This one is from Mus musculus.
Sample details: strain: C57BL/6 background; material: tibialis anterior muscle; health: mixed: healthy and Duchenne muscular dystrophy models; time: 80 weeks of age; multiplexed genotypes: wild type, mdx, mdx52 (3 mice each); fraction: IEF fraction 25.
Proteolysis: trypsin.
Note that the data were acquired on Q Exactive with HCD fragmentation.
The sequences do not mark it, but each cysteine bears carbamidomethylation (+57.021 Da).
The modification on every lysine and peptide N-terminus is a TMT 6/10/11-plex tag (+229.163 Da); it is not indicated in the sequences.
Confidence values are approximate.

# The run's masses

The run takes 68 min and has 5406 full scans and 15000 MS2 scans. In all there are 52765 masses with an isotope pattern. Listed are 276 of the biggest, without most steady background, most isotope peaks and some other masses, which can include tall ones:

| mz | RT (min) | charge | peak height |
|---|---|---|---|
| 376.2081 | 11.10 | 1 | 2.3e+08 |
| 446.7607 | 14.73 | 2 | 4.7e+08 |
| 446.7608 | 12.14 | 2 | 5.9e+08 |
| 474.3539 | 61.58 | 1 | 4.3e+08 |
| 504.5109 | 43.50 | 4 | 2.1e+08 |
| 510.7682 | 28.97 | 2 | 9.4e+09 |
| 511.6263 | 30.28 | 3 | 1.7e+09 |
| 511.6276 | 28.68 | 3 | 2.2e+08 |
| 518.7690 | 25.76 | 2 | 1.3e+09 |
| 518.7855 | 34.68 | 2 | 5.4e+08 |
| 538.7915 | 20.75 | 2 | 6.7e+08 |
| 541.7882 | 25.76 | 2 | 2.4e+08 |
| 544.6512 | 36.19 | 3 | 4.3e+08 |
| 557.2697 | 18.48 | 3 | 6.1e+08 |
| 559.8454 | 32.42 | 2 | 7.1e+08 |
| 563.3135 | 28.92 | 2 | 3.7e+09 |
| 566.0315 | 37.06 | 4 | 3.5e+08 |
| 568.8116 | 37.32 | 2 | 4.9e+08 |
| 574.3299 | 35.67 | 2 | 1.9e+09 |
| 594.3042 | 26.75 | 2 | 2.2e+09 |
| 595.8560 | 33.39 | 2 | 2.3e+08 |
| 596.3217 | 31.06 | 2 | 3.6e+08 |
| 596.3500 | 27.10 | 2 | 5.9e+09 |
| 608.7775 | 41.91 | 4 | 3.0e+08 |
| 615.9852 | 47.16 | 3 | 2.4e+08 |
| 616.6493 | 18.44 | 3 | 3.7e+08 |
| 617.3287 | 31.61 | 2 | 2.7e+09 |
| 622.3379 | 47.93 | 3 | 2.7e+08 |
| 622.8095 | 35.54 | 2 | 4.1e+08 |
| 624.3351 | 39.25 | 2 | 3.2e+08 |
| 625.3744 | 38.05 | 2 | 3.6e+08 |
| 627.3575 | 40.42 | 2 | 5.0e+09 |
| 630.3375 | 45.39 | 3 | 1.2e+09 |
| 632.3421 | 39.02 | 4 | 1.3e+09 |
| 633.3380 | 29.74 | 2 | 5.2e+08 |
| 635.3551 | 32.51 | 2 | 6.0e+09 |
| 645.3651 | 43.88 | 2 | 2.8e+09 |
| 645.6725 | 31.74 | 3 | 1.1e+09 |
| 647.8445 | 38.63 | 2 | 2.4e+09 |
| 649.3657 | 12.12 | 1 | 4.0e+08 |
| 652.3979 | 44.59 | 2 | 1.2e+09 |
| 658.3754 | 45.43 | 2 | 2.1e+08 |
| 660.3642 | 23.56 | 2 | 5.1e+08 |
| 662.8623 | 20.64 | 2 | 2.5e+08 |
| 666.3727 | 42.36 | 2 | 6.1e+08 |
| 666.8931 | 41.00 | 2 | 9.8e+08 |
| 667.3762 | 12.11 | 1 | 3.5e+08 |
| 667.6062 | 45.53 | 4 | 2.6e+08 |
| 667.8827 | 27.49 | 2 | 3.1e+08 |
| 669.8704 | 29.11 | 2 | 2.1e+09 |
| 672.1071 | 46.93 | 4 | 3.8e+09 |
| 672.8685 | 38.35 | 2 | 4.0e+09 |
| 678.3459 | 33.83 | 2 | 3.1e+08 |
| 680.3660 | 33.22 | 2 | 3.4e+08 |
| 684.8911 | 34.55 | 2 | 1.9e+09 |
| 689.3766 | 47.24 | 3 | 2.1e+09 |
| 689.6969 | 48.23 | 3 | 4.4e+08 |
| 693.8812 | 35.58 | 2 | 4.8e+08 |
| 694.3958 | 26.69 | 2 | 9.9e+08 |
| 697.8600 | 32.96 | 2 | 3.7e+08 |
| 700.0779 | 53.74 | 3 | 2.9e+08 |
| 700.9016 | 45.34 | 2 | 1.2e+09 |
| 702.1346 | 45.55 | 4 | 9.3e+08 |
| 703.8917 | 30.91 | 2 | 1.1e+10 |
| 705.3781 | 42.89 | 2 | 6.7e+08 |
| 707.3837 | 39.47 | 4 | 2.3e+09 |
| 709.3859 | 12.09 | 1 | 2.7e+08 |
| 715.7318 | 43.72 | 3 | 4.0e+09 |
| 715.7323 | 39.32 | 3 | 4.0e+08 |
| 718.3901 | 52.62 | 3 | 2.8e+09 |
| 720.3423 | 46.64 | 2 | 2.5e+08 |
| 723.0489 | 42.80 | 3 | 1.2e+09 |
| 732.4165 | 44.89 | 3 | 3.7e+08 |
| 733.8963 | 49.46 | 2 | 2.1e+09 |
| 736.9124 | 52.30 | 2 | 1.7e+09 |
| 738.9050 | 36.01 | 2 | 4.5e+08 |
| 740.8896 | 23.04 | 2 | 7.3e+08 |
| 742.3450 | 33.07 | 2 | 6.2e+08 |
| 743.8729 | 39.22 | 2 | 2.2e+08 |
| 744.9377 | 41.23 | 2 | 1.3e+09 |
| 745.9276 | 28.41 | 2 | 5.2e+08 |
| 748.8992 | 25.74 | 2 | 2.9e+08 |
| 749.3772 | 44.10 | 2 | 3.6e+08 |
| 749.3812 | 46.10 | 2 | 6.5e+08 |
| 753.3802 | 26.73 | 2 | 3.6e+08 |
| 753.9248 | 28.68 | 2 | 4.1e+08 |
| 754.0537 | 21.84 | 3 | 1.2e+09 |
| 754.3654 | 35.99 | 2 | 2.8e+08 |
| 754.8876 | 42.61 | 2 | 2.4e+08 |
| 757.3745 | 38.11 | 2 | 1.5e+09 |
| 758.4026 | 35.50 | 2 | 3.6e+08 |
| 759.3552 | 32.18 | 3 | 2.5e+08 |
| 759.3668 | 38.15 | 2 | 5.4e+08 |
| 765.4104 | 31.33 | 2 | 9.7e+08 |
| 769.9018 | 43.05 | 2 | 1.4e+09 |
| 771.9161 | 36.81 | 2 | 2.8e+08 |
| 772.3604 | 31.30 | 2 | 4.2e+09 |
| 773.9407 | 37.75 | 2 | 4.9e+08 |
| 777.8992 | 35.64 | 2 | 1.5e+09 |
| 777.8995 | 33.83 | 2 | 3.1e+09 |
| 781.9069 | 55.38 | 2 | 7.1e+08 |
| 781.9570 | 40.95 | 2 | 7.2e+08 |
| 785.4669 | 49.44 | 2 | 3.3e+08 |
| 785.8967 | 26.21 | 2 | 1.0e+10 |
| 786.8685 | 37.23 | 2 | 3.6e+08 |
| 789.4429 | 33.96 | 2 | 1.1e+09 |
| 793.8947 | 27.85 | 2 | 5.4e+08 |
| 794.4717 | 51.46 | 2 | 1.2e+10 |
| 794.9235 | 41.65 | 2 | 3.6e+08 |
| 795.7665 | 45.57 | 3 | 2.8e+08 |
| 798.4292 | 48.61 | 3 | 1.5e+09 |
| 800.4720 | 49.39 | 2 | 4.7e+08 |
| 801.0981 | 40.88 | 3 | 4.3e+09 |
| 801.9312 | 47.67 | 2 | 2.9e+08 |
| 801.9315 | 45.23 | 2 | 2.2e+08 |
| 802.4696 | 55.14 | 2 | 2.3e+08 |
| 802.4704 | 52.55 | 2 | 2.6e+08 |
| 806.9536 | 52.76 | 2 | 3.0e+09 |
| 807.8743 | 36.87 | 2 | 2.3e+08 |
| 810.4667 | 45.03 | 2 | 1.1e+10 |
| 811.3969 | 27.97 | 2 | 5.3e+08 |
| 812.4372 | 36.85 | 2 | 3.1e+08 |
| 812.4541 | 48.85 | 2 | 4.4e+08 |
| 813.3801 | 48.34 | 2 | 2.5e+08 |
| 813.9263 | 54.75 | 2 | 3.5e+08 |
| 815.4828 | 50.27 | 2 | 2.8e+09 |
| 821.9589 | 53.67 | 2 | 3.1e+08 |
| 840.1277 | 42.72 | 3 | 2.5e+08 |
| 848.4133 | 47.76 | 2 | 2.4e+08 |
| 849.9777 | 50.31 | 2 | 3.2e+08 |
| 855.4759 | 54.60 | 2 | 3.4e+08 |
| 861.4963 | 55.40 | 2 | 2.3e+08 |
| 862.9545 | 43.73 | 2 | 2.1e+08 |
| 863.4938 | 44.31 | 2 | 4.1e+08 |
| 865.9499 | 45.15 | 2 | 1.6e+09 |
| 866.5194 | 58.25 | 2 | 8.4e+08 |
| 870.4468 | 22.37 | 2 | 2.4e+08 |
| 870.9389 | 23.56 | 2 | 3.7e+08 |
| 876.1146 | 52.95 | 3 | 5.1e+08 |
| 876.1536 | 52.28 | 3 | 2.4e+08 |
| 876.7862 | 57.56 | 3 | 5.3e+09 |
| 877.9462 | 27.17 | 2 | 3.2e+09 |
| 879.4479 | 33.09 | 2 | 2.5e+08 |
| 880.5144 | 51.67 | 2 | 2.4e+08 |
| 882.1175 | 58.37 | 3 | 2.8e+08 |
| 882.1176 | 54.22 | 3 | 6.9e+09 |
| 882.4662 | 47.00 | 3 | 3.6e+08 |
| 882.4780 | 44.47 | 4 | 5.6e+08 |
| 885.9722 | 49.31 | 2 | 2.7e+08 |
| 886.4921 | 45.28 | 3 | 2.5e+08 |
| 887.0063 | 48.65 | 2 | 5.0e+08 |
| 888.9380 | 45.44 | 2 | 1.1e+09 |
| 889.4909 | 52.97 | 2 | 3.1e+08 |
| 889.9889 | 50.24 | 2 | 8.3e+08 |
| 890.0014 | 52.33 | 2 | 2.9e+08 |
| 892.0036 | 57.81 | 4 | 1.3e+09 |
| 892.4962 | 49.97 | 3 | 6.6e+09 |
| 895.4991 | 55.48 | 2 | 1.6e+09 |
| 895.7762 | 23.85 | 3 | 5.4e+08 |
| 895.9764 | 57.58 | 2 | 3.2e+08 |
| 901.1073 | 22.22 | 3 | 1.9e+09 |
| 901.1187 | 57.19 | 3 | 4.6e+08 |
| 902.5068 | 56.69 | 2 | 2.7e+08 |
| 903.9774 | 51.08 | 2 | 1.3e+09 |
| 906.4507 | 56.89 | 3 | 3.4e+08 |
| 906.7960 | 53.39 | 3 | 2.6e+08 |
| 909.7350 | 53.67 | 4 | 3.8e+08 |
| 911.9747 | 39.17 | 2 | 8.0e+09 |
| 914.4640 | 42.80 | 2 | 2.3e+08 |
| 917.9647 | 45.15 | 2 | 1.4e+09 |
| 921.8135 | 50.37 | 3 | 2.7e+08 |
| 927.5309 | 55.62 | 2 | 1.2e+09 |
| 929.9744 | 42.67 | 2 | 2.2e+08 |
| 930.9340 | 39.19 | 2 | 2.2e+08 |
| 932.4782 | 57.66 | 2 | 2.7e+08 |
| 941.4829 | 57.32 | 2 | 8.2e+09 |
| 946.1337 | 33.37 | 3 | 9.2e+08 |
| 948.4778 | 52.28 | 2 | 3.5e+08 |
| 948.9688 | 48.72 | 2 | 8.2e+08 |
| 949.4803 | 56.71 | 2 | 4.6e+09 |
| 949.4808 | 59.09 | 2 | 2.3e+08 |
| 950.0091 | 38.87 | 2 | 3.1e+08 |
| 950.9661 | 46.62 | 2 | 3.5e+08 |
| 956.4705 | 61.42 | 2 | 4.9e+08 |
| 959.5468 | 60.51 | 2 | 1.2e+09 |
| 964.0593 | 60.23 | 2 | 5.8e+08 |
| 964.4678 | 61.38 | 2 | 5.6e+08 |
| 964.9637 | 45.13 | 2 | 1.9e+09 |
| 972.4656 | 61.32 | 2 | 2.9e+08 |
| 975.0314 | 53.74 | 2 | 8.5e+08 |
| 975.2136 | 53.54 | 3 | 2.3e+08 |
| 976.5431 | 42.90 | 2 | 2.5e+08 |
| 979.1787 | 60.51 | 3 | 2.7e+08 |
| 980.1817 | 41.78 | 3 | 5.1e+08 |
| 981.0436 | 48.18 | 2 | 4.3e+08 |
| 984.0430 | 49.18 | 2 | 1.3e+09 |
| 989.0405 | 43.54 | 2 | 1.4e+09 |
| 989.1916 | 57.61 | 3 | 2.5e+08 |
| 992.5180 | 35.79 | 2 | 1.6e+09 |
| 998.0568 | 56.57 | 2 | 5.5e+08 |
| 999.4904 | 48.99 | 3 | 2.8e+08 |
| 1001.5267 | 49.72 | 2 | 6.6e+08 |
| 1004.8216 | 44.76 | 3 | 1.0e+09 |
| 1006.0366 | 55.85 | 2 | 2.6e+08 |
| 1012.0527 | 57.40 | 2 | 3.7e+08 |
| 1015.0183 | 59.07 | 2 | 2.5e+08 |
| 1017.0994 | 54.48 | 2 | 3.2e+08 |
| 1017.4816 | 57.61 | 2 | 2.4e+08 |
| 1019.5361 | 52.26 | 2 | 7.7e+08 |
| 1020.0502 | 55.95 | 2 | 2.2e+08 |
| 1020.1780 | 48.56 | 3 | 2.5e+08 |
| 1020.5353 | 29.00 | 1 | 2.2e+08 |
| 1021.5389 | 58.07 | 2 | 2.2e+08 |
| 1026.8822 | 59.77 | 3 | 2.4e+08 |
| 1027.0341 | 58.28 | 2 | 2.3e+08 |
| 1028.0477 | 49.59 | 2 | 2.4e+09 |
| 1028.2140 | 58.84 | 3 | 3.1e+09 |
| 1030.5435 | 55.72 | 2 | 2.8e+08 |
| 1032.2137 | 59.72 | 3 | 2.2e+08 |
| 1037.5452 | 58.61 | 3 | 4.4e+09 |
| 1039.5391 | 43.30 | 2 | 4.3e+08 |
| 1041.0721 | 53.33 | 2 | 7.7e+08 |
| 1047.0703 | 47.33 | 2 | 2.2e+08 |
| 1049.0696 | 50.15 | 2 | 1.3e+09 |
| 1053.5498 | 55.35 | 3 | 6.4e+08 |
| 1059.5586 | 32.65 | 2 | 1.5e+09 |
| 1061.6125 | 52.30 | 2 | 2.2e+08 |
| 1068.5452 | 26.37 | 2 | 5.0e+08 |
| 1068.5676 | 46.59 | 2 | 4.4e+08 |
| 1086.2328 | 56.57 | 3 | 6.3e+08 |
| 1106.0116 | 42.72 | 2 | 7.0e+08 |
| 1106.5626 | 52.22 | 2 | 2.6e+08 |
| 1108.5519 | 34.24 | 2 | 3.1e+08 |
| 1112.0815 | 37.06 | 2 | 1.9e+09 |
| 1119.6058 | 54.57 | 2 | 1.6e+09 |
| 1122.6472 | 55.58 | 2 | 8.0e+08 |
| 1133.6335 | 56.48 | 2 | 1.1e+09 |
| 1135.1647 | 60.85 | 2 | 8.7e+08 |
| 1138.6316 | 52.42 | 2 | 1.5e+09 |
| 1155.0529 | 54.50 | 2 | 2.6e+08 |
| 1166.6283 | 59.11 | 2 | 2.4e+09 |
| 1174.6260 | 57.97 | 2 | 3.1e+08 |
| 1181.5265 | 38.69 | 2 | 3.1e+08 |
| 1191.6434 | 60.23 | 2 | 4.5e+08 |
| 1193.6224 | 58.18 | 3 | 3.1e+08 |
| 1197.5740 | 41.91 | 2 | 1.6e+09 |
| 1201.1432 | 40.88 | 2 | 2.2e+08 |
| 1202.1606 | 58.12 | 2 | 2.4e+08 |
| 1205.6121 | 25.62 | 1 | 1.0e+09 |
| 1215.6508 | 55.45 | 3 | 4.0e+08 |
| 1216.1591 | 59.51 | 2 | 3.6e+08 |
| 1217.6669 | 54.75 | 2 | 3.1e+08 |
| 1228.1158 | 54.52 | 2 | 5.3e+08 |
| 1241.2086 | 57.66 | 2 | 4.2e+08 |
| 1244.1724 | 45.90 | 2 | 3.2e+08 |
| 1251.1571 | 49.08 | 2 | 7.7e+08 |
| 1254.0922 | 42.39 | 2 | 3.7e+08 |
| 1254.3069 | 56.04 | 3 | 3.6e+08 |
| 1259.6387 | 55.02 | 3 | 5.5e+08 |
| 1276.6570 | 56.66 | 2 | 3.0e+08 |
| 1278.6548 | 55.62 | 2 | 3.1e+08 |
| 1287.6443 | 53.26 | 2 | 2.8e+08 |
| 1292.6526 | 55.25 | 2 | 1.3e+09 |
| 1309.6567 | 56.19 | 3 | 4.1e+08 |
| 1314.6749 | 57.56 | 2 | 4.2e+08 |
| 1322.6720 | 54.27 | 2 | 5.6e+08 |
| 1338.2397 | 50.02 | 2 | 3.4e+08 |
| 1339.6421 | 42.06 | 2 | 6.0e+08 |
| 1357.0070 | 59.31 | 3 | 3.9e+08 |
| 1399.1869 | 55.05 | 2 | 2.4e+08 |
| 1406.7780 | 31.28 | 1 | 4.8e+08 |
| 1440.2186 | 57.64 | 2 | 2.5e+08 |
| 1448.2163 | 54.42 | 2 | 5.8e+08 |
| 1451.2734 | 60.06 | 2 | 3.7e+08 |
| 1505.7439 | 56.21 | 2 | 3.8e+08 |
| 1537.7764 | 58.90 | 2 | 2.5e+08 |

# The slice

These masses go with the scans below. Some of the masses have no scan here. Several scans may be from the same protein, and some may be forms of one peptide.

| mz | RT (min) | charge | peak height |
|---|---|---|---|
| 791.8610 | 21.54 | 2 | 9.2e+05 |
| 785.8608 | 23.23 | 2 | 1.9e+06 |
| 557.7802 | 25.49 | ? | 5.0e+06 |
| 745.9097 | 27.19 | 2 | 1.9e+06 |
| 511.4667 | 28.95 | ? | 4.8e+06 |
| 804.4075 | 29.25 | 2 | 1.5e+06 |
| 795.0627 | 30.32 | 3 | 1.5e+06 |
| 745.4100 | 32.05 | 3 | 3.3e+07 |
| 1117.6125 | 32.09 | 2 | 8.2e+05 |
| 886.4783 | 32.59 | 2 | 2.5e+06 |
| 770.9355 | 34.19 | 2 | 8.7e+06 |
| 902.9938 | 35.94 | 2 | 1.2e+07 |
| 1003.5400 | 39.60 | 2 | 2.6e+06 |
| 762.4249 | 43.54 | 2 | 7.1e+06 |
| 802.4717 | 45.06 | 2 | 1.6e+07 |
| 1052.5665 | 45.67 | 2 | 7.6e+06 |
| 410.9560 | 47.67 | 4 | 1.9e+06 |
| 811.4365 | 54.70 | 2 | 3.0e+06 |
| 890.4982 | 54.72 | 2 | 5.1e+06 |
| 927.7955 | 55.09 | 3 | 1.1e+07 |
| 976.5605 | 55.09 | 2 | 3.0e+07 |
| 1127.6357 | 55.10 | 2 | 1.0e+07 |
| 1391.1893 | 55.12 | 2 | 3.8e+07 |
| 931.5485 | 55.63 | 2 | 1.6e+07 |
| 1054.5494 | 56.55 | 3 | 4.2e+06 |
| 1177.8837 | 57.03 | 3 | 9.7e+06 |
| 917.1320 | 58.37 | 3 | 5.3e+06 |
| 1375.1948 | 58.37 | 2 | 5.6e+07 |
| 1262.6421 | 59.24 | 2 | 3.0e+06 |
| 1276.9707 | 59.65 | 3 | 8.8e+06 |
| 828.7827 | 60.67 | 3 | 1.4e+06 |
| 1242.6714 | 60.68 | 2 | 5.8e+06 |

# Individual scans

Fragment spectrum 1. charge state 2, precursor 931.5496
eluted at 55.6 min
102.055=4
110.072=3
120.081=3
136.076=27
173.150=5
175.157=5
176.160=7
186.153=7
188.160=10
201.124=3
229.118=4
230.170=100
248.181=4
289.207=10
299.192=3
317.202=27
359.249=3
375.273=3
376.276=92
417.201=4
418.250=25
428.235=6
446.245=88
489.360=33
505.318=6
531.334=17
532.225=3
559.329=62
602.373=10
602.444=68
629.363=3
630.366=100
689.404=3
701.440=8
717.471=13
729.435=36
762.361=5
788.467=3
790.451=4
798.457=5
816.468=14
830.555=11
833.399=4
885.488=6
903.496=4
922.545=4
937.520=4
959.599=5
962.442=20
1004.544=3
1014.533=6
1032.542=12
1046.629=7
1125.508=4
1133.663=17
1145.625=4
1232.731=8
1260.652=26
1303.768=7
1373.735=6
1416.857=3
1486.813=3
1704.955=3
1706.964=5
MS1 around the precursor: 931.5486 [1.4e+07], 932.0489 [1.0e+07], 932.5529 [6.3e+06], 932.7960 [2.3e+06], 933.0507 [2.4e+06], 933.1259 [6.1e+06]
Proposed peptide: SELAVSSELDLLK
Confidence: very strong
Could also be: none close
From: Galectin-3-binding protein (Lgals3bp, Q07797)
Peak annotations:
102.055	imm E
201.124	internal LD-CO
229.118	internal LD
230.170	whole tag
289.207	a1
317.202	b1
359.249	y1-NH3
376.276	y1
417.201	internal SSEL
418.250	a2
428.235	b2-H2O
446.245	b2
489.360	y2
531.334	a3
559.329	b3
602.373	a4
602.444	y3
630.366	b4
701.440	a5
717.471	y4
729.435	b5
788.467	a6
798.457	b6-H2O
816.468	b6
830.555	y5
885.488	b7-H2O
903.496	b7
922.545	prec-H2O++
959.599	y6
1004.544	a8
1014.533	b8-H2O
1032.542	b8
1046.629	y7
1133.663	y8
1145.625	b9
1232.731	y9
1260.652	b10
1303.768	y10
1373.735	b11
1416.857	y11
1486.813	b12

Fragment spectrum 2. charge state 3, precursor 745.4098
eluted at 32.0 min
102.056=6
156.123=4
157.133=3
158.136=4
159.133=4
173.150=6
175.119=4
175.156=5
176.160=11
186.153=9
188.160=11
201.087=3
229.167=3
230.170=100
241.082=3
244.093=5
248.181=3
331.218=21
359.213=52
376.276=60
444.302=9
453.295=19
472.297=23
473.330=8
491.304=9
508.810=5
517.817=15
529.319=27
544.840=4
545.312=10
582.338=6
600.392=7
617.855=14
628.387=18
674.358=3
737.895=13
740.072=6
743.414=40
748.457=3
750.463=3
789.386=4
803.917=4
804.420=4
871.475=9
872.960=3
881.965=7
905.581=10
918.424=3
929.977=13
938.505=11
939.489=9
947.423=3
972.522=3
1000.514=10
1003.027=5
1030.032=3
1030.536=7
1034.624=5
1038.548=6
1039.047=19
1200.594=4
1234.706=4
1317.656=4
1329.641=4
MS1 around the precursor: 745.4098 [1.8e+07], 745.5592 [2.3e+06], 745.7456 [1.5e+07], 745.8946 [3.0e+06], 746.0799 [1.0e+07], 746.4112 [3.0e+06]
Proposed peptide: ELGVDQEAEEGKDK
Confidence: very strong
Could also be: none close
From: Calpain-3 (Capn3, Q64691)
Peak annotations:
102.056	imm E
201.087	internal EA
230.170	whole tag
244.093	internal DQ
331.218	a1
359.213	b1
376.276	y1
444.302	a2
453.295	y4++
472.297	b2
491.304	y2
508.810	y5-H2O++
517.817	y5++
529.319	b3
582.338	y6++
600.392	a4
617.855	y7++
628.387	b4
737.895	y9-NH3++
743.414	b5
803.917	y10++
804.420	y10++ iso1
871.475	b6
872.960	y12-H2O++
881.965	y12++
905.581	y4
929.977	b13++
938.505	y13++
972.522	a7
1000.514	b7
1034.624	y5
1200.594	b9
1234.706	y7
1329.641	b10

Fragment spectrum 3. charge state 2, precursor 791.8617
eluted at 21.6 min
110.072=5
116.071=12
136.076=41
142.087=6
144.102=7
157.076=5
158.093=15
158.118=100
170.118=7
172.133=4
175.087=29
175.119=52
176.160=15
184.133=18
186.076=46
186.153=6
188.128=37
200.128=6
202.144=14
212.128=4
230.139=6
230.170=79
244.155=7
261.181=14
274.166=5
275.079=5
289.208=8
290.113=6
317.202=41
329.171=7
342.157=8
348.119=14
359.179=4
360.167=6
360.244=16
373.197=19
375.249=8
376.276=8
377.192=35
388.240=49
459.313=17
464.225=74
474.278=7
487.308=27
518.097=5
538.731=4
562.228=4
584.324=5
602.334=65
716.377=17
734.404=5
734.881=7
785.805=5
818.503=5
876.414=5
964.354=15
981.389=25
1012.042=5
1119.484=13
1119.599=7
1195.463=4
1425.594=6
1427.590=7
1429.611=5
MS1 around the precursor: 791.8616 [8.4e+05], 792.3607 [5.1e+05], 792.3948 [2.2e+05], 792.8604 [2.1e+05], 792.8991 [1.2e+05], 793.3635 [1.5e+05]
Proposed peptide: SAVDNCQDSW[Oxidation]R
Confidence: strong
Could also be: none close
From: 6-phosphogluconate dehydrogenase, decarboxylating (Pgd, Q9DCD0)
Peak annotations:
158.093	y1-NH3
175.119	y1
230.170	whole tag
275.079	internal NC
289.208	a1
290.113	internal SW[Oxidation]
317.202	b1
360.167	y2-NH3
360.244	a2
377.192	y2
388.240	b2
459.313	a3
464.225	y3
487.308	b3
562.228	y4-NH3
584.324	b4-H2O
602.334	b4
716.377	b5
876.414	b6
964.354	y7-NH3
981.389	y7
1119.484	b8

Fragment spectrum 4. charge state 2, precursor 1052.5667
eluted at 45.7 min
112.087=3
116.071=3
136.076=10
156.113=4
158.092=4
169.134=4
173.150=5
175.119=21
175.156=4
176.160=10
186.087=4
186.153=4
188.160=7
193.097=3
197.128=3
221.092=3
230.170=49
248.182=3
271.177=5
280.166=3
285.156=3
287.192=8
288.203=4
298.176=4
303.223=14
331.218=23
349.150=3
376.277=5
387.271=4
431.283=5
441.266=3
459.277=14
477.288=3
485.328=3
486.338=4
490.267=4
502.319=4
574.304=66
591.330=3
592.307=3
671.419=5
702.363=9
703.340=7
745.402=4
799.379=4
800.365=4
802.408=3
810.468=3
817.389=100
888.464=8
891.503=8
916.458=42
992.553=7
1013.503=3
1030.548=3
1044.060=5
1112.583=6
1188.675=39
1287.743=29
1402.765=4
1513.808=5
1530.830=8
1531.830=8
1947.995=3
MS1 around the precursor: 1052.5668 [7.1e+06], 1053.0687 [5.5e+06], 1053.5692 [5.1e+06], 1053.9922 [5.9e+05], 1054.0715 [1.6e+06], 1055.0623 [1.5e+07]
Proposed peptide: TQDQDVPVTGYGQVVLR
Confidence: very strong
Could also be: none close
From: Sickle tail protein (Skt, A2AQ25)
Peak annotations:
112.087	imm R-NH3
136.076	imm Y
158.092	y1-NH3
169.134	internal VP-CO
175.119	y1
186.087	internal GQ
193.097	internal GY-CO
197.128	internal VP
221.092	internal GY
230.170	whole tag
271.177	y2-NH3
280.166	internal PVT-H2O
285.156	internal GQV
288.203	y2
298.176	internal PVT
303.223	a1
331.218	b1
349.150	internal YGQ
387.271	y3
431.283	a2
441.266	b2-H2O
459.277	b2
486.338	y4
574.304	b3
671.419	y6
702.363	b4
799.379	b5-H2O
800.365	b5-NH3
817.389	b5
888.464	a6
891.503	y8
916.458	b6
992.553	y9
1013.503	b7
1044.060	prec-NH3++
1112.583	b8
1188.675	y11
1287.743	y12
1402.765	y13
1513.808	y14-NH3
1530.830	y14
1531.830	y14 iso1

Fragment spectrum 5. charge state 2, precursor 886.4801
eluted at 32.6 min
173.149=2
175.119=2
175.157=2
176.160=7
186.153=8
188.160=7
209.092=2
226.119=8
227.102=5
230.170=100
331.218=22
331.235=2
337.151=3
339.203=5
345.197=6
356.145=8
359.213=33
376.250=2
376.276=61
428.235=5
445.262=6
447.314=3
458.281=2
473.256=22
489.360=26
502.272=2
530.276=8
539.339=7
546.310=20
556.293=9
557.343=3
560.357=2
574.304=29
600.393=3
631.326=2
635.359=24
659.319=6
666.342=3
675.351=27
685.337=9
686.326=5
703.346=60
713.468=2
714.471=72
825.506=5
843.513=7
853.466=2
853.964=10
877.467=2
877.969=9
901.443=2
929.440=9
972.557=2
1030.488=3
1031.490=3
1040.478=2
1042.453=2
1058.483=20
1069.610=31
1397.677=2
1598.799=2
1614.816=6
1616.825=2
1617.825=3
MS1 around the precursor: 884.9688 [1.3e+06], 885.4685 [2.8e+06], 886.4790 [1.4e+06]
Proposed peptide: ENTEPEEPQLK
Confidence: very strong
Could also be: none close
From: Isoform 3 of Fibroblast growth factor 13 (Fgf13, P70377-3) (or a close relative)
Peak annotations:
209.092	internal EP-H2O
226.119	internal PQ
227.102	internal EP
230.170	whole tag
331.218	a1
339.203	internal PQL
356.145	internal EPE
359.213	b1
376.276	y1
445.262	a2
473.256	b2
489.360	y2
546.310	a3
556.293	b3-H2O
574.304	b3
600.393	y3-NH3
675.351	a4
685.337	b4-H2O
686.326	b4-NH3
703.346	b4
714.471	y4
825.506	y5-H2O
843.513	y5
877.467	prec-H2O++
877.969	prec-NH3++
901.443	a6
929.440	b6
972.557	y6
1030.488	a7
1031.490	a7 iso1
1040.478	b7-H2O
1058.483	b7
1069.610	y7

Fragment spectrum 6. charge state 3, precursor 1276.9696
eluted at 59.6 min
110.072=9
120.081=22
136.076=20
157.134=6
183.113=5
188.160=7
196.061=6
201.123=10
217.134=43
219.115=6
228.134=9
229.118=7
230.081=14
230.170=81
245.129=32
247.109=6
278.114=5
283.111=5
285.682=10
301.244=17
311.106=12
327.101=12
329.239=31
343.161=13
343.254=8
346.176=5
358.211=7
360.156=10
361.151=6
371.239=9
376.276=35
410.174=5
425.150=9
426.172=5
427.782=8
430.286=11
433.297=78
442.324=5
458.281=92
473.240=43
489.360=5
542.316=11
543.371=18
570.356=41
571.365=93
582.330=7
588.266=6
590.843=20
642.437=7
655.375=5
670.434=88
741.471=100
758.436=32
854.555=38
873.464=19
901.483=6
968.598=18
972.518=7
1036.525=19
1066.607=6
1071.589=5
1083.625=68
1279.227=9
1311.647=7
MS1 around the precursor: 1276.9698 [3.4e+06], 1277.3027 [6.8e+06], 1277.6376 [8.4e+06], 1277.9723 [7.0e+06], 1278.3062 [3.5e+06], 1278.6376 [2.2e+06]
Proposed peptide: VEIVAINDPFIDLNYM[Oxidation]VYM[Dioxidation]FQYDSTHGK
Confidence: moderate
Could also be: none close
From: Glyceraldehyde-3-phosphate dehydrogenase (Gapdh, P16858), if the peptide is right
Peak annotations:
110.072	imm H
120.081	imm F
136.076	imm Y
201.123	internal ID-CO
217.134	internal PF-CO
228.134	internal IN
229.118	internal ID
230.170	whole tag
245.129	internal PF
278.114	internal NY
283.111	internal YM[Oxidation]-CO
285.682	y3++
301.244	a1
311.106	internal YM[Oxidation]
327.101	internal YM[Dioxidation]
329.239	b1
343.161	internal IND
358.211	internal PFI
360.156	internal DPF
376.276	y1
410.174	internal YM[Oxidation]V
425.150	internal NYM[Oxidation]
426.172	internal VYM[Dioxidation]
430.286	a2
433.297	y2
458.281	b2
473.240	internal DPFI
543.371	a3
570.356	y3
571.365	b3
642.437	a4
670.434	b4
741.471	b5
758.436	y5
854.555	b6
873.464	y6
968.598	b7
1036.525	y7
1066.607	b8-NH3
1083.625	b8
1311.647	y9

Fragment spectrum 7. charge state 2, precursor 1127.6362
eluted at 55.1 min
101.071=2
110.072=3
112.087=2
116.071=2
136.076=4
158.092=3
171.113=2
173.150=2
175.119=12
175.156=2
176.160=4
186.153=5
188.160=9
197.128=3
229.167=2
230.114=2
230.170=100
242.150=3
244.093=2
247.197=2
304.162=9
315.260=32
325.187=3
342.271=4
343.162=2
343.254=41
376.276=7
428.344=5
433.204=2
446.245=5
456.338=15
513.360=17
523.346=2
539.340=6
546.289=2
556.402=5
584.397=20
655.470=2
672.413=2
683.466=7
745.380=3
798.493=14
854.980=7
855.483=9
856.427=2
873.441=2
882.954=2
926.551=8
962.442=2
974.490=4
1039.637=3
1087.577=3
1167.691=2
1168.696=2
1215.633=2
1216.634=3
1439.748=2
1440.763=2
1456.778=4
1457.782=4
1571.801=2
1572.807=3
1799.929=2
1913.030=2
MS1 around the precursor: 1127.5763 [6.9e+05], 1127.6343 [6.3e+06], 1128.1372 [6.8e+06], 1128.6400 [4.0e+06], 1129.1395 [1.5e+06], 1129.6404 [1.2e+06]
Proposed peptide: IIGAVDQIQLTQAQLEER
Confidence: very strong
Could also be: none close
From: Caveolae-associated protein 1 (Cavin1, O54724)
Peak annotations:
101.071	imm Q
112.087	imm R-NH3
158.092	y1-NH3
171.113	internal IG
175.119	y1
230.114	internal TQ
230.170	whole tag
242.150	internal QI
244.093	internal DQ
304.162	y2
315.260	a1
343.162	internal VDQ
343.254	b1
428.344	a2
433.204	y3
456.338	b2
513.360	b3
546.289	y4
556.402	a4
584.397	b4
655.470	a5
683.466	b5
745.380	y6
798.493	b6
873.441	y7
926.551	b7
974.490	y8
1039.637	b8
1087.577	y9
1167.691	b9
1168.696	b9 iso1
1215.633	y10
1216.634	y10 iso1
1439.748	y12-NH3
1440.763	y12-NH3 iso1
1456.778	y12
1457.782	y12 iso1
1571.801	y13
1572.807	y13 iso1

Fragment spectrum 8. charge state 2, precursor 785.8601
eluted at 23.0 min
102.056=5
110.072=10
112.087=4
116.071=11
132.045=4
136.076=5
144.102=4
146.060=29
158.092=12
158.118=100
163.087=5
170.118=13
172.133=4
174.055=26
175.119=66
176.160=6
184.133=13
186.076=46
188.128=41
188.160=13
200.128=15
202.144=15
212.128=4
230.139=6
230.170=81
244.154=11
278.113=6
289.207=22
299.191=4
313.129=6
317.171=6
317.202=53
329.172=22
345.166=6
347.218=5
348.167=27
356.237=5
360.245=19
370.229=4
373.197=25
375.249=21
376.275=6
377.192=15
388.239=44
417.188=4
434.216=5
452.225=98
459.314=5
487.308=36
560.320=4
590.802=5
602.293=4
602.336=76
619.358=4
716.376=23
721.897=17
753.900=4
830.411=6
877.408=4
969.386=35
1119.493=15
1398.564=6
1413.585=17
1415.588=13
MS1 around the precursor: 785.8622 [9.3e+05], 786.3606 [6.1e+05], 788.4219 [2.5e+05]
Against scan 3, the neutral mass is about 12.00 Da lighter. The peaks in common include scan 3's b1, b2, b3, b4, b5, b8 and y1. Shifted by that mass: that scan's y3 to 452.225, y7 to 969.386.
Proposed peptide: SAVDNCQDSW[Trp->Kynurenin]R
Confidence: strong
Could also be: none close
From: 6-phosphogluconate dehydrogenase, decarboxylating (Pgd, Q9DCD0)
Peak annotations:
112.087	imm R-NH3
158.092	y1-NH3
175.119	y1
230.170	whole tag
278.113	internal SW[Trp->Kynurenin]
289.207	a1
317.202	b1
348.167	y2-NH3
360.245	a2
370.229	b2-H2O
388.239	b2
434.216	y3-H2O
452.225	y3
459.314	a3
487.308	b3
602.336	b4
716.376	b5
969.386	y7
1119.493	b8

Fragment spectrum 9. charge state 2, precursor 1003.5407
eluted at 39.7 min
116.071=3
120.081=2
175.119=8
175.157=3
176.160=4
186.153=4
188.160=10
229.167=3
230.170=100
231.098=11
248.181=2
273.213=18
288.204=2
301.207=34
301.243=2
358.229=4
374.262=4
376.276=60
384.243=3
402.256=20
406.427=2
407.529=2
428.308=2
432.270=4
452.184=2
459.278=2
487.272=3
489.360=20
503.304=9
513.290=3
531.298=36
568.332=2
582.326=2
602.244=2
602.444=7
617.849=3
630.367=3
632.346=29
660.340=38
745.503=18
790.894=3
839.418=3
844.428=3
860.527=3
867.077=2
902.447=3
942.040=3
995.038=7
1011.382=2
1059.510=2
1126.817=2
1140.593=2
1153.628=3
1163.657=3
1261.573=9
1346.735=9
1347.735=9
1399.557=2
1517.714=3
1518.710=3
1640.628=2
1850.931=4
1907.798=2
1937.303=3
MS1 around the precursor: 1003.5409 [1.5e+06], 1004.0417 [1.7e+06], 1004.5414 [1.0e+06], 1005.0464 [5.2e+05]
Proposed peptide: ATEEPSGTGSDE[Methyl]LIK
Confidence: strong
Could also be: none close
From: Caveolae-associated protein 1 (Cavin1, O54724)
Peak annotations:
230.170	whole tag
231.098	internal TE
273.213	a1
301.207	b1
374.262	a2
376.276	y1
384.243	b2-H2O
402.256	b2
489.360	y2
503.304	a3
513.290	b3-H2O
531.298	b3
602.444	y3
632.346	a4
660.340	b4
745.503	y4
844.428	b6
860.527	y5
1059.510	b9
1261.573	b11
1346.735	y11
1347.735	y11 iso1
1517.714	b13
1518.710	b13 iso1

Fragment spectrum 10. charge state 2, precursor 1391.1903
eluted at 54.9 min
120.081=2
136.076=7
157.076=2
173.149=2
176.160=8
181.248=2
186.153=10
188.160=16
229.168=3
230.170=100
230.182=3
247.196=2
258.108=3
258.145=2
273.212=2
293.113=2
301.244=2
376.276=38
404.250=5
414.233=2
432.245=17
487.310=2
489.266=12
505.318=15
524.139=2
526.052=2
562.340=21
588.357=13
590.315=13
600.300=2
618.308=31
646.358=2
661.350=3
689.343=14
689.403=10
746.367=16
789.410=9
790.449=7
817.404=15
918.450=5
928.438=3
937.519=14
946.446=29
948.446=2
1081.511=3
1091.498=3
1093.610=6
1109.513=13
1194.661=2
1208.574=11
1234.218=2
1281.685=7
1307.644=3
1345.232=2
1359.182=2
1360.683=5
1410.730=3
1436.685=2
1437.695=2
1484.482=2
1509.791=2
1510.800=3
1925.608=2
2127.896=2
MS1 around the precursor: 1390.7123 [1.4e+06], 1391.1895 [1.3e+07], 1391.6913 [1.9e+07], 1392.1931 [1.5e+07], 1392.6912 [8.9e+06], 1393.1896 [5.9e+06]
Proposed peptide: W[Oxidation]GEAGAEYVVESTGVFTTM[Oxidation]EK
Confidence: strong
Could also be: none close
From: Glyceraldehyde-3-phosphate dehydrogenase (Gapdh, P16858)
Peak annotations:
120.081	imm F
136.076	imm Y
230.170	whole tag
258.108	internal GEA
258.145	internal TGV
293.113	internal EY
376.276	y1
404.250	a1
432.245	b1
487.310	y2-H2O
489.266	b2
505.318	y2
588.357	y3-CH4SO
590.315	a3
600.300	b3-H2O
618.308	b3
661.350	a4
689.343	b4
689.403	y4-CH4SO
746.367	b5
789.410	a6
790.449	y5-CH4SO
817.404	b6
918.450	a7
928.438	b7-H2O
937.519	y6-CH4SO
946.446	b7
1081.511	a8
1091.498	b8-H2O
1093.610	y8-CH4SO
1109.513	b8
1194.661	y9-CH4SO
1208.574	b9
1281.685	y10-CH4SO
1307.644	b10
1359.182	prec-CH4SO++
1410.730	y11-CH4SO
1436.685	b11
1437.695	b11 iso1
1509.791	y12-CH4SO
1510.800	y12-CH4SO iso1

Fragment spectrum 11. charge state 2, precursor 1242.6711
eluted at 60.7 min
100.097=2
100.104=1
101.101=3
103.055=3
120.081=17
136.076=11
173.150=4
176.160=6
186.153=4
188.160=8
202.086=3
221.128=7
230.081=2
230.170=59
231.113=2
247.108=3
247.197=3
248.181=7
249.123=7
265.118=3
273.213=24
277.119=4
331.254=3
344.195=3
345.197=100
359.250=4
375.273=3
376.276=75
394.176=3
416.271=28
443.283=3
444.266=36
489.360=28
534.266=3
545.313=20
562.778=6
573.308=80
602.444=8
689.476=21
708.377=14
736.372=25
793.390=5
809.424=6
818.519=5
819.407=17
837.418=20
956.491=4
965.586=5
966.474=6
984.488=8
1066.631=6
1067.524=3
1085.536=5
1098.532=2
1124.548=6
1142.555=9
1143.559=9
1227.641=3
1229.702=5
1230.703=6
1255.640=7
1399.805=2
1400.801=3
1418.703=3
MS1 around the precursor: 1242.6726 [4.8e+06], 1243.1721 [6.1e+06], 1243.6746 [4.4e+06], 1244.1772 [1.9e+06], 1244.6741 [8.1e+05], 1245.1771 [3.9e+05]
Proposed peptide: DVEYTFTGIYTFESLIK
Confidence: very strong
Could also be: none close
From: Sodium channel protein type 4 subunit alpha (Scn4a, Q9ER60)
Peak annotations:
120.081	imm F
136.076	imm Y
221.128	internal TF-CO
230.170	whole tag
231.113	internal TF-H2O
247.108	internal YT-H2O
249.123	internal TF
265.118	internal YT
277.119	internal FE
345.197	b1
359.250	y1-NH3
376.276	y1
416.271	a2
444.266	b2
489.360	y2
545.313	a3
573.308	b3
602.444	y3
689.476	y4
708.377	a4
736.372	b4
809.424	a5
818.519	y5
819.407	b5-H2O
837.418	b5
956.491	a6
965.586	y6
966.474	b6-H2O
984.488	b6
1066.631	y7
1067.524	b7-H2O
1085.536	b7
1124.548	b8-H2O
1142.555	b8
1143.559	b8 iso1
1227.641	a9
1229.702	y8
1230.703	y8 iso1
1255.640	b9
1399.805	y10
1400.801	y10 iso1
1418.703	b10

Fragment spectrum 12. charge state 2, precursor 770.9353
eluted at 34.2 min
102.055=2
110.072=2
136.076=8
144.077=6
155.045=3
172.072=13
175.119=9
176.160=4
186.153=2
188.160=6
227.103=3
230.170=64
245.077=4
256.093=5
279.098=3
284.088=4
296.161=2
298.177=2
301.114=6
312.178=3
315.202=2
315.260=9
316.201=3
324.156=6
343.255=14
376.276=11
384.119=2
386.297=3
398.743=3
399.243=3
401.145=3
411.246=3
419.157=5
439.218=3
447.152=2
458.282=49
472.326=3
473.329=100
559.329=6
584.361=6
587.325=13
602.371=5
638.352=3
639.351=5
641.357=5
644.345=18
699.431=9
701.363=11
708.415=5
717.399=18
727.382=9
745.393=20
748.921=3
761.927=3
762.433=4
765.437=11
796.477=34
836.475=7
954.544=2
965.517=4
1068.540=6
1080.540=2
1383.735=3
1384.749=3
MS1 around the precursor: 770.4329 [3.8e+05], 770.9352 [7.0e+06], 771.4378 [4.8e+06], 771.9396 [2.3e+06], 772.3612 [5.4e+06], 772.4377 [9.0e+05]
Proposed peptide: LDEGTPPEPK
Confidence: very strong
Could also be: none close
From: Talin 2 (Tln2, A0A1L1SQ51)
Peak annotations:
102.055	imm E
227.103	internal PE
230.170	whole tag
245.077	internal DE
296.161	internal TPP
315.260	a1
324.156	internal PPE
343.255	b1
376.276	y1
398.743	y5++
458.282	b2
473.329	y2
559.329	a3
584.361	y3-H2O
587.325	b3
602.371	y3
644.345	b4
699.431	y4
717.399	a5
727.382	b5-H2O
745.393	b5
761.927	prec-H2O++
762.433	prec-H2O++ iso1
796.477	y5
954.544	y7
1068.540	b8

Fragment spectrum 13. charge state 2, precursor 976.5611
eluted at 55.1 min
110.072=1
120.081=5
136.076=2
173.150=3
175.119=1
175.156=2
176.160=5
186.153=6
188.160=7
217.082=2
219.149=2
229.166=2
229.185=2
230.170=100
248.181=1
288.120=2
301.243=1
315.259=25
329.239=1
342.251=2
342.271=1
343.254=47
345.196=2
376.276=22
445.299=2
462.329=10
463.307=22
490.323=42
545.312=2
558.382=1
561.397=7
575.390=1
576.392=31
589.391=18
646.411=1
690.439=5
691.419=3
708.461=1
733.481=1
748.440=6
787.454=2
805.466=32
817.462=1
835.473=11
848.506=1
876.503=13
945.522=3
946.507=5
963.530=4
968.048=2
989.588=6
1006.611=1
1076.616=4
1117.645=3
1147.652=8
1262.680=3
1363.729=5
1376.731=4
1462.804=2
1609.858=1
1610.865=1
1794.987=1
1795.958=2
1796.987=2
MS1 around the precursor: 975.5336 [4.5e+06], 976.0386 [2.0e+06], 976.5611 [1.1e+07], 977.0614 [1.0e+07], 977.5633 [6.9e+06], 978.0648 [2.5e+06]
Proposed peptide: LFVTDALQSGDISK
Confidence: very strong
Could also be: none close
From: Complex I assembly factor TMEM126B, mitochondrial (Tmem126b, Q9D1R1)
Peak annotations:
120.081	imm F
217.082	internal TD
230.170	whole tag
288.120	internal TDA
315.259	a1
343.254	b1
376.276	y1
445.299	y2-H2O
462.329	a2
463.307	y2
490.323	b2
558.382	y3-H2O
561.397	a3
576.392	y3
589.391	b3
690.439	b4
691.419	y4
748.440	y5
787.454	b5-H2O
805.466	b5
817.462	y6-H2O
835.473	y6
848.506	a6
876.503	b6
945.522	y7-H2O
946.507	y7-NH3
963.530	y7
968.048	prec-NH3++
989.588	b7
1076.616	y8
1117.645	b8
1147.652	y9
1262.680	y10
1363.729	y11
1376.731	b11
1462.804	y12
1609.858	y13
1610.865	y13 iso1

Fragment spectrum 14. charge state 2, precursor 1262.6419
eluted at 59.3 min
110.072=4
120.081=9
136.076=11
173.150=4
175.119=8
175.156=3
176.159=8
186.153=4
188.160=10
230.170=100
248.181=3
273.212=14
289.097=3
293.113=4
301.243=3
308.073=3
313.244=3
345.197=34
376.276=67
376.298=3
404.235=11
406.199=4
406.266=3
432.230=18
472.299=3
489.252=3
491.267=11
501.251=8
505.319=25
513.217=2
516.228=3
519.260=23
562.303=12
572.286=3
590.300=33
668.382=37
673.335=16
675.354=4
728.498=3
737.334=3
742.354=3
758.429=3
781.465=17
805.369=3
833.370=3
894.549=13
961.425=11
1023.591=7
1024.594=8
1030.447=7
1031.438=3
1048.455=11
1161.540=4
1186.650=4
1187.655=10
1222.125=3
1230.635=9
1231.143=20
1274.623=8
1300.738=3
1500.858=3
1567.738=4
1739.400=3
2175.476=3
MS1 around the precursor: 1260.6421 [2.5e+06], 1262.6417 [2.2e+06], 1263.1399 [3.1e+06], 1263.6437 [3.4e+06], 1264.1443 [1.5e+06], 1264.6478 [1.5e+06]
Proposed peptide: DSSAM[Oxidation]CQSLLYELLYEK
Confidence: very strong
Could also be: none close
From: OTU domain-containing protein 4 (Otud4, B2RRE7)
Peak annotations:
136.076	imm Y
230.170	whole tag
289.097	internal CQ
293.113	internal YE
308.073	internal M[Oxidation]C
345.197	b1
376.276	y1
404.235	a2
406.199	internal LYE
432.230	b2
491.267	a3
501.251	b3-H2O
505.319	y2
519.260	b3
562.303	a4
572.286	b4-H2O
590.300	b4
668.382	y3
673.335	b5-CH4SO
737.334	b5
781.465	y4
833.370	b6-CH4SO
894.549	y5
961.425	b7-CH4SO
1023.591	y6
1024.594	y6 iso1
1048.455	b8-CH4SO
1161.540	b9-CH4SO
1186.650	y7
1230.635	prec-CH4SO++
1231.143	prec-CH4SO++ iso1
1274.623	b10-CH4SO

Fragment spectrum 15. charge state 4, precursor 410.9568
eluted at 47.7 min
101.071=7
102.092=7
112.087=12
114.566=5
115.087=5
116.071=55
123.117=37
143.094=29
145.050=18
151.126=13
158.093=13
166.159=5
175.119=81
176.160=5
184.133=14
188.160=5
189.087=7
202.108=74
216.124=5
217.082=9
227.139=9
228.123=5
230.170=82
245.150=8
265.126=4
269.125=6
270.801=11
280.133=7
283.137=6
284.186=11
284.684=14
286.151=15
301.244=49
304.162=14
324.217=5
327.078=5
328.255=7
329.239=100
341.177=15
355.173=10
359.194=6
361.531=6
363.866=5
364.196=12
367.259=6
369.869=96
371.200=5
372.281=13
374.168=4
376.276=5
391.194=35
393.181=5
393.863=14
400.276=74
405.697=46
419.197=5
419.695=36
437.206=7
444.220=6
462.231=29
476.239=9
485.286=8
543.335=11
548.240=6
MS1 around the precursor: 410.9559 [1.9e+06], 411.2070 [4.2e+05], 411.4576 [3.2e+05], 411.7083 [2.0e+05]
Proposed peptide: not identified

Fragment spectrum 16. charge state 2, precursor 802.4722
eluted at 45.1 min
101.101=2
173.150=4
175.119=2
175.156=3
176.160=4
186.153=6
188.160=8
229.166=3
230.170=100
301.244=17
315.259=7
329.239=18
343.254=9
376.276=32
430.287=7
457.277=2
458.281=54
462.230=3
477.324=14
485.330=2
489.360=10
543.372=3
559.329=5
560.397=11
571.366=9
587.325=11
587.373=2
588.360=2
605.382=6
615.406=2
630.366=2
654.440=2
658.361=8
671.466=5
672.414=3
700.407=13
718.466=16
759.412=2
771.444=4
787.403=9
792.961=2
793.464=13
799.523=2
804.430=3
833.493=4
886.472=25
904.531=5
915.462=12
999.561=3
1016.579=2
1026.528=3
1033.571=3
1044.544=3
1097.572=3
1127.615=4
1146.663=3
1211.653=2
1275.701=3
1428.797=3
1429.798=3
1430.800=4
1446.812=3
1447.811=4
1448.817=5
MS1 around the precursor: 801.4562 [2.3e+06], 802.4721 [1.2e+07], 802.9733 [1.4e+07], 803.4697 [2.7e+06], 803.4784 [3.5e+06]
Proposed peptide: VELEADLQTK
Confidence: very strong
Could also be: none close
From: RILP-like protein 1 (Rilpl1, Q9JJC6)
Peak annotations:
230.170	whole tag
301.244	a1
329.239	b1
376.276	y1
430.287	a2
458.281	b2
477.324	y2
543.372	a3
571.366	b3
587.373	y3-H2O
588.360	y3-NH3
605.382	y3
672.414	a4
700.407	b4
718.466	y4
771.444	b5
793.464	prec-H2O++
833.493	y5
886.472	b6
904.531	y6
999.561	b7
1033.571	y7
1127.615	b8
1146.663	y8
1275.701	y9

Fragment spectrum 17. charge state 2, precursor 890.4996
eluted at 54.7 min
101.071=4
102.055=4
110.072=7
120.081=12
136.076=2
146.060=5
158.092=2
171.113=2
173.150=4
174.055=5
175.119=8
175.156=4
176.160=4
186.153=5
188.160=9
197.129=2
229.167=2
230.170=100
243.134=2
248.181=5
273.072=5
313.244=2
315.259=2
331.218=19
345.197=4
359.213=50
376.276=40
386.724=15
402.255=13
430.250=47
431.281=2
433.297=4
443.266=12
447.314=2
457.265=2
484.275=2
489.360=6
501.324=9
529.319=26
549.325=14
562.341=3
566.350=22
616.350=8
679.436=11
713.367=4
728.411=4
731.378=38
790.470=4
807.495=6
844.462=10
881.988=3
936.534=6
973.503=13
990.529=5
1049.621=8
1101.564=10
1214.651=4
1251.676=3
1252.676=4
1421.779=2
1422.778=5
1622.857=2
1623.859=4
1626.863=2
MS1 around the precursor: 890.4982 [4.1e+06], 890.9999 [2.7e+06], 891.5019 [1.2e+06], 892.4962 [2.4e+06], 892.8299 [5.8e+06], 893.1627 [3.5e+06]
Proposed peptide: EAVSDLEQLW[Trp->Kynurenin]K
Confidence: strong
Could also be: none close
From: Signal recognition particle subunit SRP72 (Srp72, F8VQC1)
Peak annotations:
101.071	imm Q
102.055	imm E
171.113	internal AV
230.170	whole tag
243.134	internal LE
331.218	a1
359.213	b1
376.276	y1
402.255	a2
430.250	b2
484.275	internal LEQL
501.324	a3
529.319	b3
549.325	y2-NH3
566.350	y2
616.350	b4
679.436	y3
713.367	b5-H2O
731.378	b5
790.470	y4-NH3
807.495	y4
844.462	b6
881.988	prec-NH3++
936.534	y5
973.503	b7
1049.621	y6
1101.564	b8
1214.651	b9
1251.676	y8
1252.676	y8 iso1
1421.779	y10

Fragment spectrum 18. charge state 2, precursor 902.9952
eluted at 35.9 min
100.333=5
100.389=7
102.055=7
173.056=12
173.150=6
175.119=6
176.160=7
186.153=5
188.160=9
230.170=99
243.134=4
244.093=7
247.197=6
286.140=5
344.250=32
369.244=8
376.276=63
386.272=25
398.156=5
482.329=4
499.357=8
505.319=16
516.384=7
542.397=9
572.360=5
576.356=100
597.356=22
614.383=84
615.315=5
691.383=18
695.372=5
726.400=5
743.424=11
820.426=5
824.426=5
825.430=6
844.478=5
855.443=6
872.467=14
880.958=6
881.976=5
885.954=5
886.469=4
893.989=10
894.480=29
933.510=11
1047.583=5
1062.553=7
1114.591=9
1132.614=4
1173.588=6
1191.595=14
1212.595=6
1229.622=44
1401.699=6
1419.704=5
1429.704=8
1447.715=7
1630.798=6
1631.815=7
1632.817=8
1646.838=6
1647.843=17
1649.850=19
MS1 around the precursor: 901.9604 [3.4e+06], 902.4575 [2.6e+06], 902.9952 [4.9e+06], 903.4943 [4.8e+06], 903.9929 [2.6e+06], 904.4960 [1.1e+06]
Proposed peptide: RLDEELEDAEK
Confidence: strong
Could also be: none close
From: 26S proteasome non-ATPase regulatory subunit 6 (Psmd6, Q99JI4)
Peak annotations:
102.055	imm E
230.170	whole tag
243.134	internal EL
376.276	y1
386.272	b1
482.329	b2-NH3
499.357	b2
505.319	y2
576.356	y3
597.356	b3-NH3
614.383	b3
615.315	b8++
691.383	y4
726.400	b4-NH3
743.424	b4
820.426	y5
844.478	a5
855.443	b5-NH3
872.467	b5
893.989	prec-H2O++
894.480	prec-NH3++
933.510	y6
1062.553	y7
1114.591	b7
1173.588	y8-H2O
1191.595	y8
1212.595	b8-NH3
1229.622	b8
1401.699	y10-H2O
1419.704	y10
1429.704	b10

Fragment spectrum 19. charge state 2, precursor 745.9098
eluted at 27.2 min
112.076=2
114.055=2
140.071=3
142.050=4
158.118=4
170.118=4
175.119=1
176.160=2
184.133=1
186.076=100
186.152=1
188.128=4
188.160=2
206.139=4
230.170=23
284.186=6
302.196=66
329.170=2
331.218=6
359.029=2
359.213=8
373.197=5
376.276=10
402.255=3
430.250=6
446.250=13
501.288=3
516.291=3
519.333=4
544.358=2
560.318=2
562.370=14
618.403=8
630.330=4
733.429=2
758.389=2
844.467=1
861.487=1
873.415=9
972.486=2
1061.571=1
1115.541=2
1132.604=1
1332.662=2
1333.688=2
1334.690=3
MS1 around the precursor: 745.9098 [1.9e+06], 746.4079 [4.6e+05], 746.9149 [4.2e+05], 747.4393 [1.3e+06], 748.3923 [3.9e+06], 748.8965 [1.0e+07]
Proposed peptide: EAAEQDVE[Methyl]K
Confidence: strong
Could also be: none close
From: Large ribosomal subunit protein eL13 (Rpl13, P47963)
Peak annotations:
230.170	whole tag
331.218	a1
359.213	b1
376.276	y1
402.255	a2
430.250	b2
501.288	b3
519.333	y2
618.403	y3
630.330	b4
733.429	y4
758.389	b5
844.467	y5-NH3
861.487	y5
873.415	b6
972.486	b7
1061.571	y7
1115.541	b8
1132.604	y8

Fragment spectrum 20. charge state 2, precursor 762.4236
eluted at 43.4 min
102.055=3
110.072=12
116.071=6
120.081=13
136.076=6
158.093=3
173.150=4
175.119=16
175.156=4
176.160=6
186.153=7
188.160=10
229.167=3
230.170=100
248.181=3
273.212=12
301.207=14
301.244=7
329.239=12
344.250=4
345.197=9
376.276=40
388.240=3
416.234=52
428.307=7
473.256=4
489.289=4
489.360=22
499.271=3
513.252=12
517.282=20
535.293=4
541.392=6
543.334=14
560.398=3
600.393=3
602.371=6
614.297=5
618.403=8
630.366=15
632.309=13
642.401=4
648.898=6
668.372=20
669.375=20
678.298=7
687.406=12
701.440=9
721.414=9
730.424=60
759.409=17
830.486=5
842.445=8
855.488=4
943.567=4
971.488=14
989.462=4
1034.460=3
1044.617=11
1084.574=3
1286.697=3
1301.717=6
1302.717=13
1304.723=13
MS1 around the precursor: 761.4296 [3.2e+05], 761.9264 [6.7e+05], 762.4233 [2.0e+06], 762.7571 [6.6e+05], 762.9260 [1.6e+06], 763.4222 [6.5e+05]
Proposed peptide: ADTLEM[Oxidation]ELK
Confidence: very strong
Could also be: none close
From: Mitotic spindle assembly checkpoint protein MAD1 (Mad1l1, Q9WTX8)
Peak annotations:
102.055	imm E
230.170	whole tag
273.212	a1
301.207	b1
376.276	y1
388.240	a2
416.234	b2
489.289	a3
489.360	y2
499.271	b3-H2O
517.282	b3
600.393	y3-H2O
602.371	a4
618.403	y3
630.366	b4
701.440	y4-CH4SO
730.424	prec-CH4SO++
759.409	b5
830.486	y5-CH4SO
842.445	b6-CH4SO
943.567	y6-CH4SO
971.488	b7-CH4SO
1044.617	y7-CH4SO
1084.574	b8-CH4SO

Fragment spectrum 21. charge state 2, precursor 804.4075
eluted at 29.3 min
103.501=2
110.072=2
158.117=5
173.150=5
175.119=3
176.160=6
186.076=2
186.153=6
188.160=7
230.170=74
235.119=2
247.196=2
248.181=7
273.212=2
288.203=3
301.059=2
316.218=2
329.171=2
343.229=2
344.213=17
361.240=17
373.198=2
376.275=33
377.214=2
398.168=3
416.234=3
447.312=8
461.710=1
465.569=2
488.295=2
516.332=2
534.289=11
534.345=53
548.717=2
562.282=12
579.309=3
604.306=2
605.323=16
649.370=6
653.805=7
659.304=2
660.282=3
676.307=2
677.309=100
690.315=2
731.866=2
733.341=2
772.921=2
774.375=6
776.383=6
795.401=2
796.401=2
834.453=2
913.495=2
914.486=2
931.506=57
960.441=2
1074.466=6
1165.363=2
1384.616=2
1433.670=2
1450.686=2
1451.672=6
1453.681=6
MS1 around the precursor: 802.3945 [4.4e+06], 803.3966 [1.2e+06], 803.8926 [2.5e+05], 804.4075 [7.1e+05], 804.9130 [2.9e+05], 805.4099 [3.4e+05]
Proposed peptide: NW[Dioxidation]DPGQDSAK
Confidence: strong
Could also be: none close
From: Cell surface hyaluronidase (Cemip2, Q5FWI3)
Peak annotations:
230.170	whole tag
316.218	a1
344.213	b1
376.275	y1
398.168	internal DPGQ
447.312	y2
516.332	y3-H2O
534.289	a2
534.345	y3
562.282	b2
649.370	y4
659.304	b3-H2O
660.282	b3-NH3
677.309	b3
795.401	prec-H2O++
834.453	y6
913.495	y7-H2O
914.486	y7-NH3
931.506	y7
1074.466	b7

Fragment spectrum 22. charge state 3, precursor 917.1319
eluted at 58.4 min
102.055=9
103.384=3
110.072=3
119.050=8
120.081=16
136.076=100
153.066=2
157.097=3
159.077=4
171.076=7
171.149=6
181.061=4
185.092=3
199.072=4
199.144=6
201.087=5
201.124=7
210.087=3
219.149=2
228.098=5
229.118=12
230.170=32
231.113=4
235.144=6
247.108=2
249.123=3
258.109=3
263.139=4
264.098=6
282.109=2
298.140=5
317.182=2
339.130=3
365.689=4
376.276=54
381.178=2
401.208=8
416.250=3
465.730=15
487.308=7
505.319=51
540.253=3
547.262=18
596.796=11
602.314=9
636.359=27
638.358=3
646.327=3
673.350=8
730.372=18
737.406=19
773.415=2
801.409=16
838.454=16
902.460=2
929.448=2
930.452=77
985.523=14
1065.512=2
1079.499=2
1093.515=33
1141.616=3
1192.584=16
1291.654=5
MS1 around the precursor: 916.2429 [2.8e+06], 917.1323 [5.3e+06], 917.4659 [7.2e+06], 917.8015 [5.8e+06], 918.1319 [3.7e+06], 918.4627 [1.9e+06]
Proposed peptide: WGEAGAEYVVESTGVFTTMEK
Confidence: very strong
Could also be: none close
From: Glyceraldehyde-3-phosphate dehydrogenase (Gapdh, P16858)
Peak annotations:
102.055	imm E
120.081	imm F
136.076	imm Y
157.097	internal GV
159.077	internal TG
171.149	internal VV-CO
199.144	internal VV
201.087	internal EA
201.124	internal VE-CO
229.118	internal VE
230.170	whole tag
231.113	internal FT-H2O
235.144	internal YV-CO
249.123	internal FT
258.109	internal GEA
263.139	internal YV
376.276	y1
416.250	b1
487.308	y2-H2O
505.319	y2
602.314	b3
636.359	y3
673.350	b4
730.372	b5
737.406	y4
773.415	a6
801.409	b6
838.454	y5
902.460	a7
930.452	b7
985.523	y6
1093.515	b8
1141.616	y8
1192.584	b9
1291.654	b10

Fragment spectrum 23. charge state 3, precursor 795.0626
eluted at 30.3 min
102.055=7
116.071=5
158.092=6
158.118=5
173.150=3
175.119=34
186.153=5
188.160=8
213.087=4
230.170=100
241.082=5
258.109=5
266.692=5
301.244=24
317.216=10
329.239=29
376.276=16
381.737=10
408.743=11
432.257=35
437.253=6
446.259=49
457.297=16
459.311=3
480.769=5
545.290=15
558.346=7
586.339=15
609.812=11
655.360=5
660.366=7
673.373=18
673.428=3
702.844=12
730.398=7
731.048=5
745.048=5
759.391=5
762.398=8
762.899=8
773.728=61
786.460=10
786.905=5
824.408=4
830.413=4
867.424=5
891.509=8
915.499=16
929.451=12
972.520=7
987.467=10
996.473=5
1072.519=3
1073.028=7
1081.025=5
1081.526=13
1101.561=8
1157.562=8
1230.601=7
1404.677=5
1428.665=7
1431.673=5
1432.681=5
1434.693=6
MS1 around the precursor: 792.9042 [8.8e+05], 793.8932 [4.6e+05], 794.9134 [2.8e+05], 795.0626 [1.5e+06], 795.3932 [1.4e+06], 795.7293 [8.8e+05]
Proposed peptide: VQESLEGEEM[Oxidation]DEETKR
Confidence: very strong
Could also be: none close
From: Zinc finger FYVE domain-containing protein 1 (Zfyve1, Q810J8)
Peak annotations:
102.055	imm E
158.092	y1-NH3
175.119	y1
230.170	whole tag
266.692	y2++
301.244	a1
317.216	y3++
329.239	b1
381.737	y4++
437.253	y5-H2O++
446.259	y5++
457.297	b2
558.346	a3
586.339	b3
655.360	b4-H2O
673.373	b4
773.728	prec-CH4SO+++
786.460	b5
891.509	y5
915.499	b6
972.520	b7
1101.561	b8
1230.601	b9
1404.677	y10-CH4SO
1428.665	b11-CH4SO

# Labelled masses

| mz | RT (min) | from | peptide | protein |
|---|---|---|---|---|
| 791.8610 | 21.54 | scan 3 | SAVDNCQDSW[Oxidation]R | Pgd |
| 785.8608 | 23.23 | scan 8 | SAVDNCQDSW[Trp->Kynurenin]R | Pgd |
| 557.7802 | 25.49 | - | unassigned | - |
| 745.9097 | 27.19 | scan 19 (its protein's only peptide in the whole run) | EAAEQDVE[Methyl]K | Rpl13 (rests on one peptide) |
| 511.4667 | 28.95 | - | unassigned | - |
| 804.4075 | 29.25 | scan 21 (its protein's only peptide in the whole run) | NW[Dioxidation]DPGQDSAK | Cemip2 (rests on one peptide) |
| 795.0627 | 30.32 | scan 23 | VQESLEGEEM[Oxidation]DEETKR | Zfyve1 |
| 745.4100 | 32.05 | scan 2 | ELGVDQEAEEGKDK | Capn3 |
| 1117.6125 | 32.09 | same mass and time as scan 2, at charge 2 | ELGVDQEAEEGKDK | Capn3 |
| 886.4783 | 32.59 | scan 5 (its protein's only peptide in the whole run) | ENTEPEEPQLK | Fgf13 (or a close relative) (rests on one peptide) |
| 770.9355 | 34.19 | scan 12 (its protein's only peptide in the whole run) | LDEGTPPEPK | Tln2 (rests on one peptide) |
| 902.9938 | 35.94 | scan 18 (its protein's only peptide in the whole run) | RLDEELEDAEK | Psmd6 (rests on one peptide) |
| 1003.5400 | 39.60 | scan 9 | ATEEPSGTGSDE[Methyl]LIK | Cavin1 |
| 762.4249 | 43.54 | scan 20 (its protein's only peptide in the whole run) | ADTLEM[Oxidation]ELK | Mad1l1 (rests on one peptide) |
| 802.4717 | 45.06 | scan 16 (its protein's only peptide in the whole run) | VELEADLQTK | Rilpl1 (rests on one peptide) |
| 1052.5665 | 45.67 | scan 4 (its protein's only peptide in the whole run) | TQDQDVPVTGYGQVVLR | Skt (rests on one peptide) |
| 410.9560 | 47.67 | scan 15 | unassigned | - |
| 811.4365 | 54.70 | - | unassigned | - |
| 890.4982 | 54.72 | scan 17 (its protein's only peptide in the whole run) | EAVSDLEQLW[Trp->Kynurenin]K | Srp72 (rests on one peptide) |
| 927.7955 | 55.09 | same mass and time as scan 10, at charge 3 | W[Oxidation]GEAGAEYVVESTGVFTTM[Oxidation]EK | Gapdh |
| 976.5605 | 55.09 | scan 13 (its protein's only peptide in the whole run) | LFVTDALQSGDISK | Tmem126b (rests on one peptide) |
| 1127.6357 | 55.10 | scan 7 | IIGAVDQIQLTQAQLEER | Cavin1 |
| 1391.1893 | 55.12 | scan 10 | W[Oxidation]GEAGAEYVVESTGVFTTM[Oxidation]EK | Gapdh |
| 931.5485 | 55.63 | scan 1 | SELAVSSELDLLK | Lgals3bp |
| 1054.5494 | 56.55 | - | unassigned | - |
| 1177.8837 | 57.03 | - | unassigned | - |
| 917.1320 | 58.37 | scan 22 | WGEAGAEYVVESTGVFTTMEK | Gapdh |
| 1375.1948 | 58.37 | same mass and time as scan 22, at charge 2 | WGEAGAEYVVESTGVFTTMEK | Gapdh |
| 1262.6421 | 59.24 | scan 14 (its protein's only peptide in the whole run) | DSSAM[Oxidation]CQSLLYELLYEK | Otud4 (rests on one peptide) |
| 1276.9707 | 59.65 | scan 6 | VEIVAINDPFIDLNYM[Oxidation]VYM[Dioxidation]FQYDSTHGK (uncertain) | Gapdh, if the peptide is right |
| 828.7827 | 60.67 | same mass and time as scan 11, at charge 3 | DVEYTFTGIYTFESLIK | Scn4a |
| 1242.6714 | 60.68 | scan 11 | DVEYTFTGIYTFESLIK | Scn4a |

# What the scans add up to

- Scans 7 and 9: 2 peptides of Caveolae-associated protein 1 (Cavin1, O54724). These scans cover residues 33-47 and 63-80 of its 392 residues.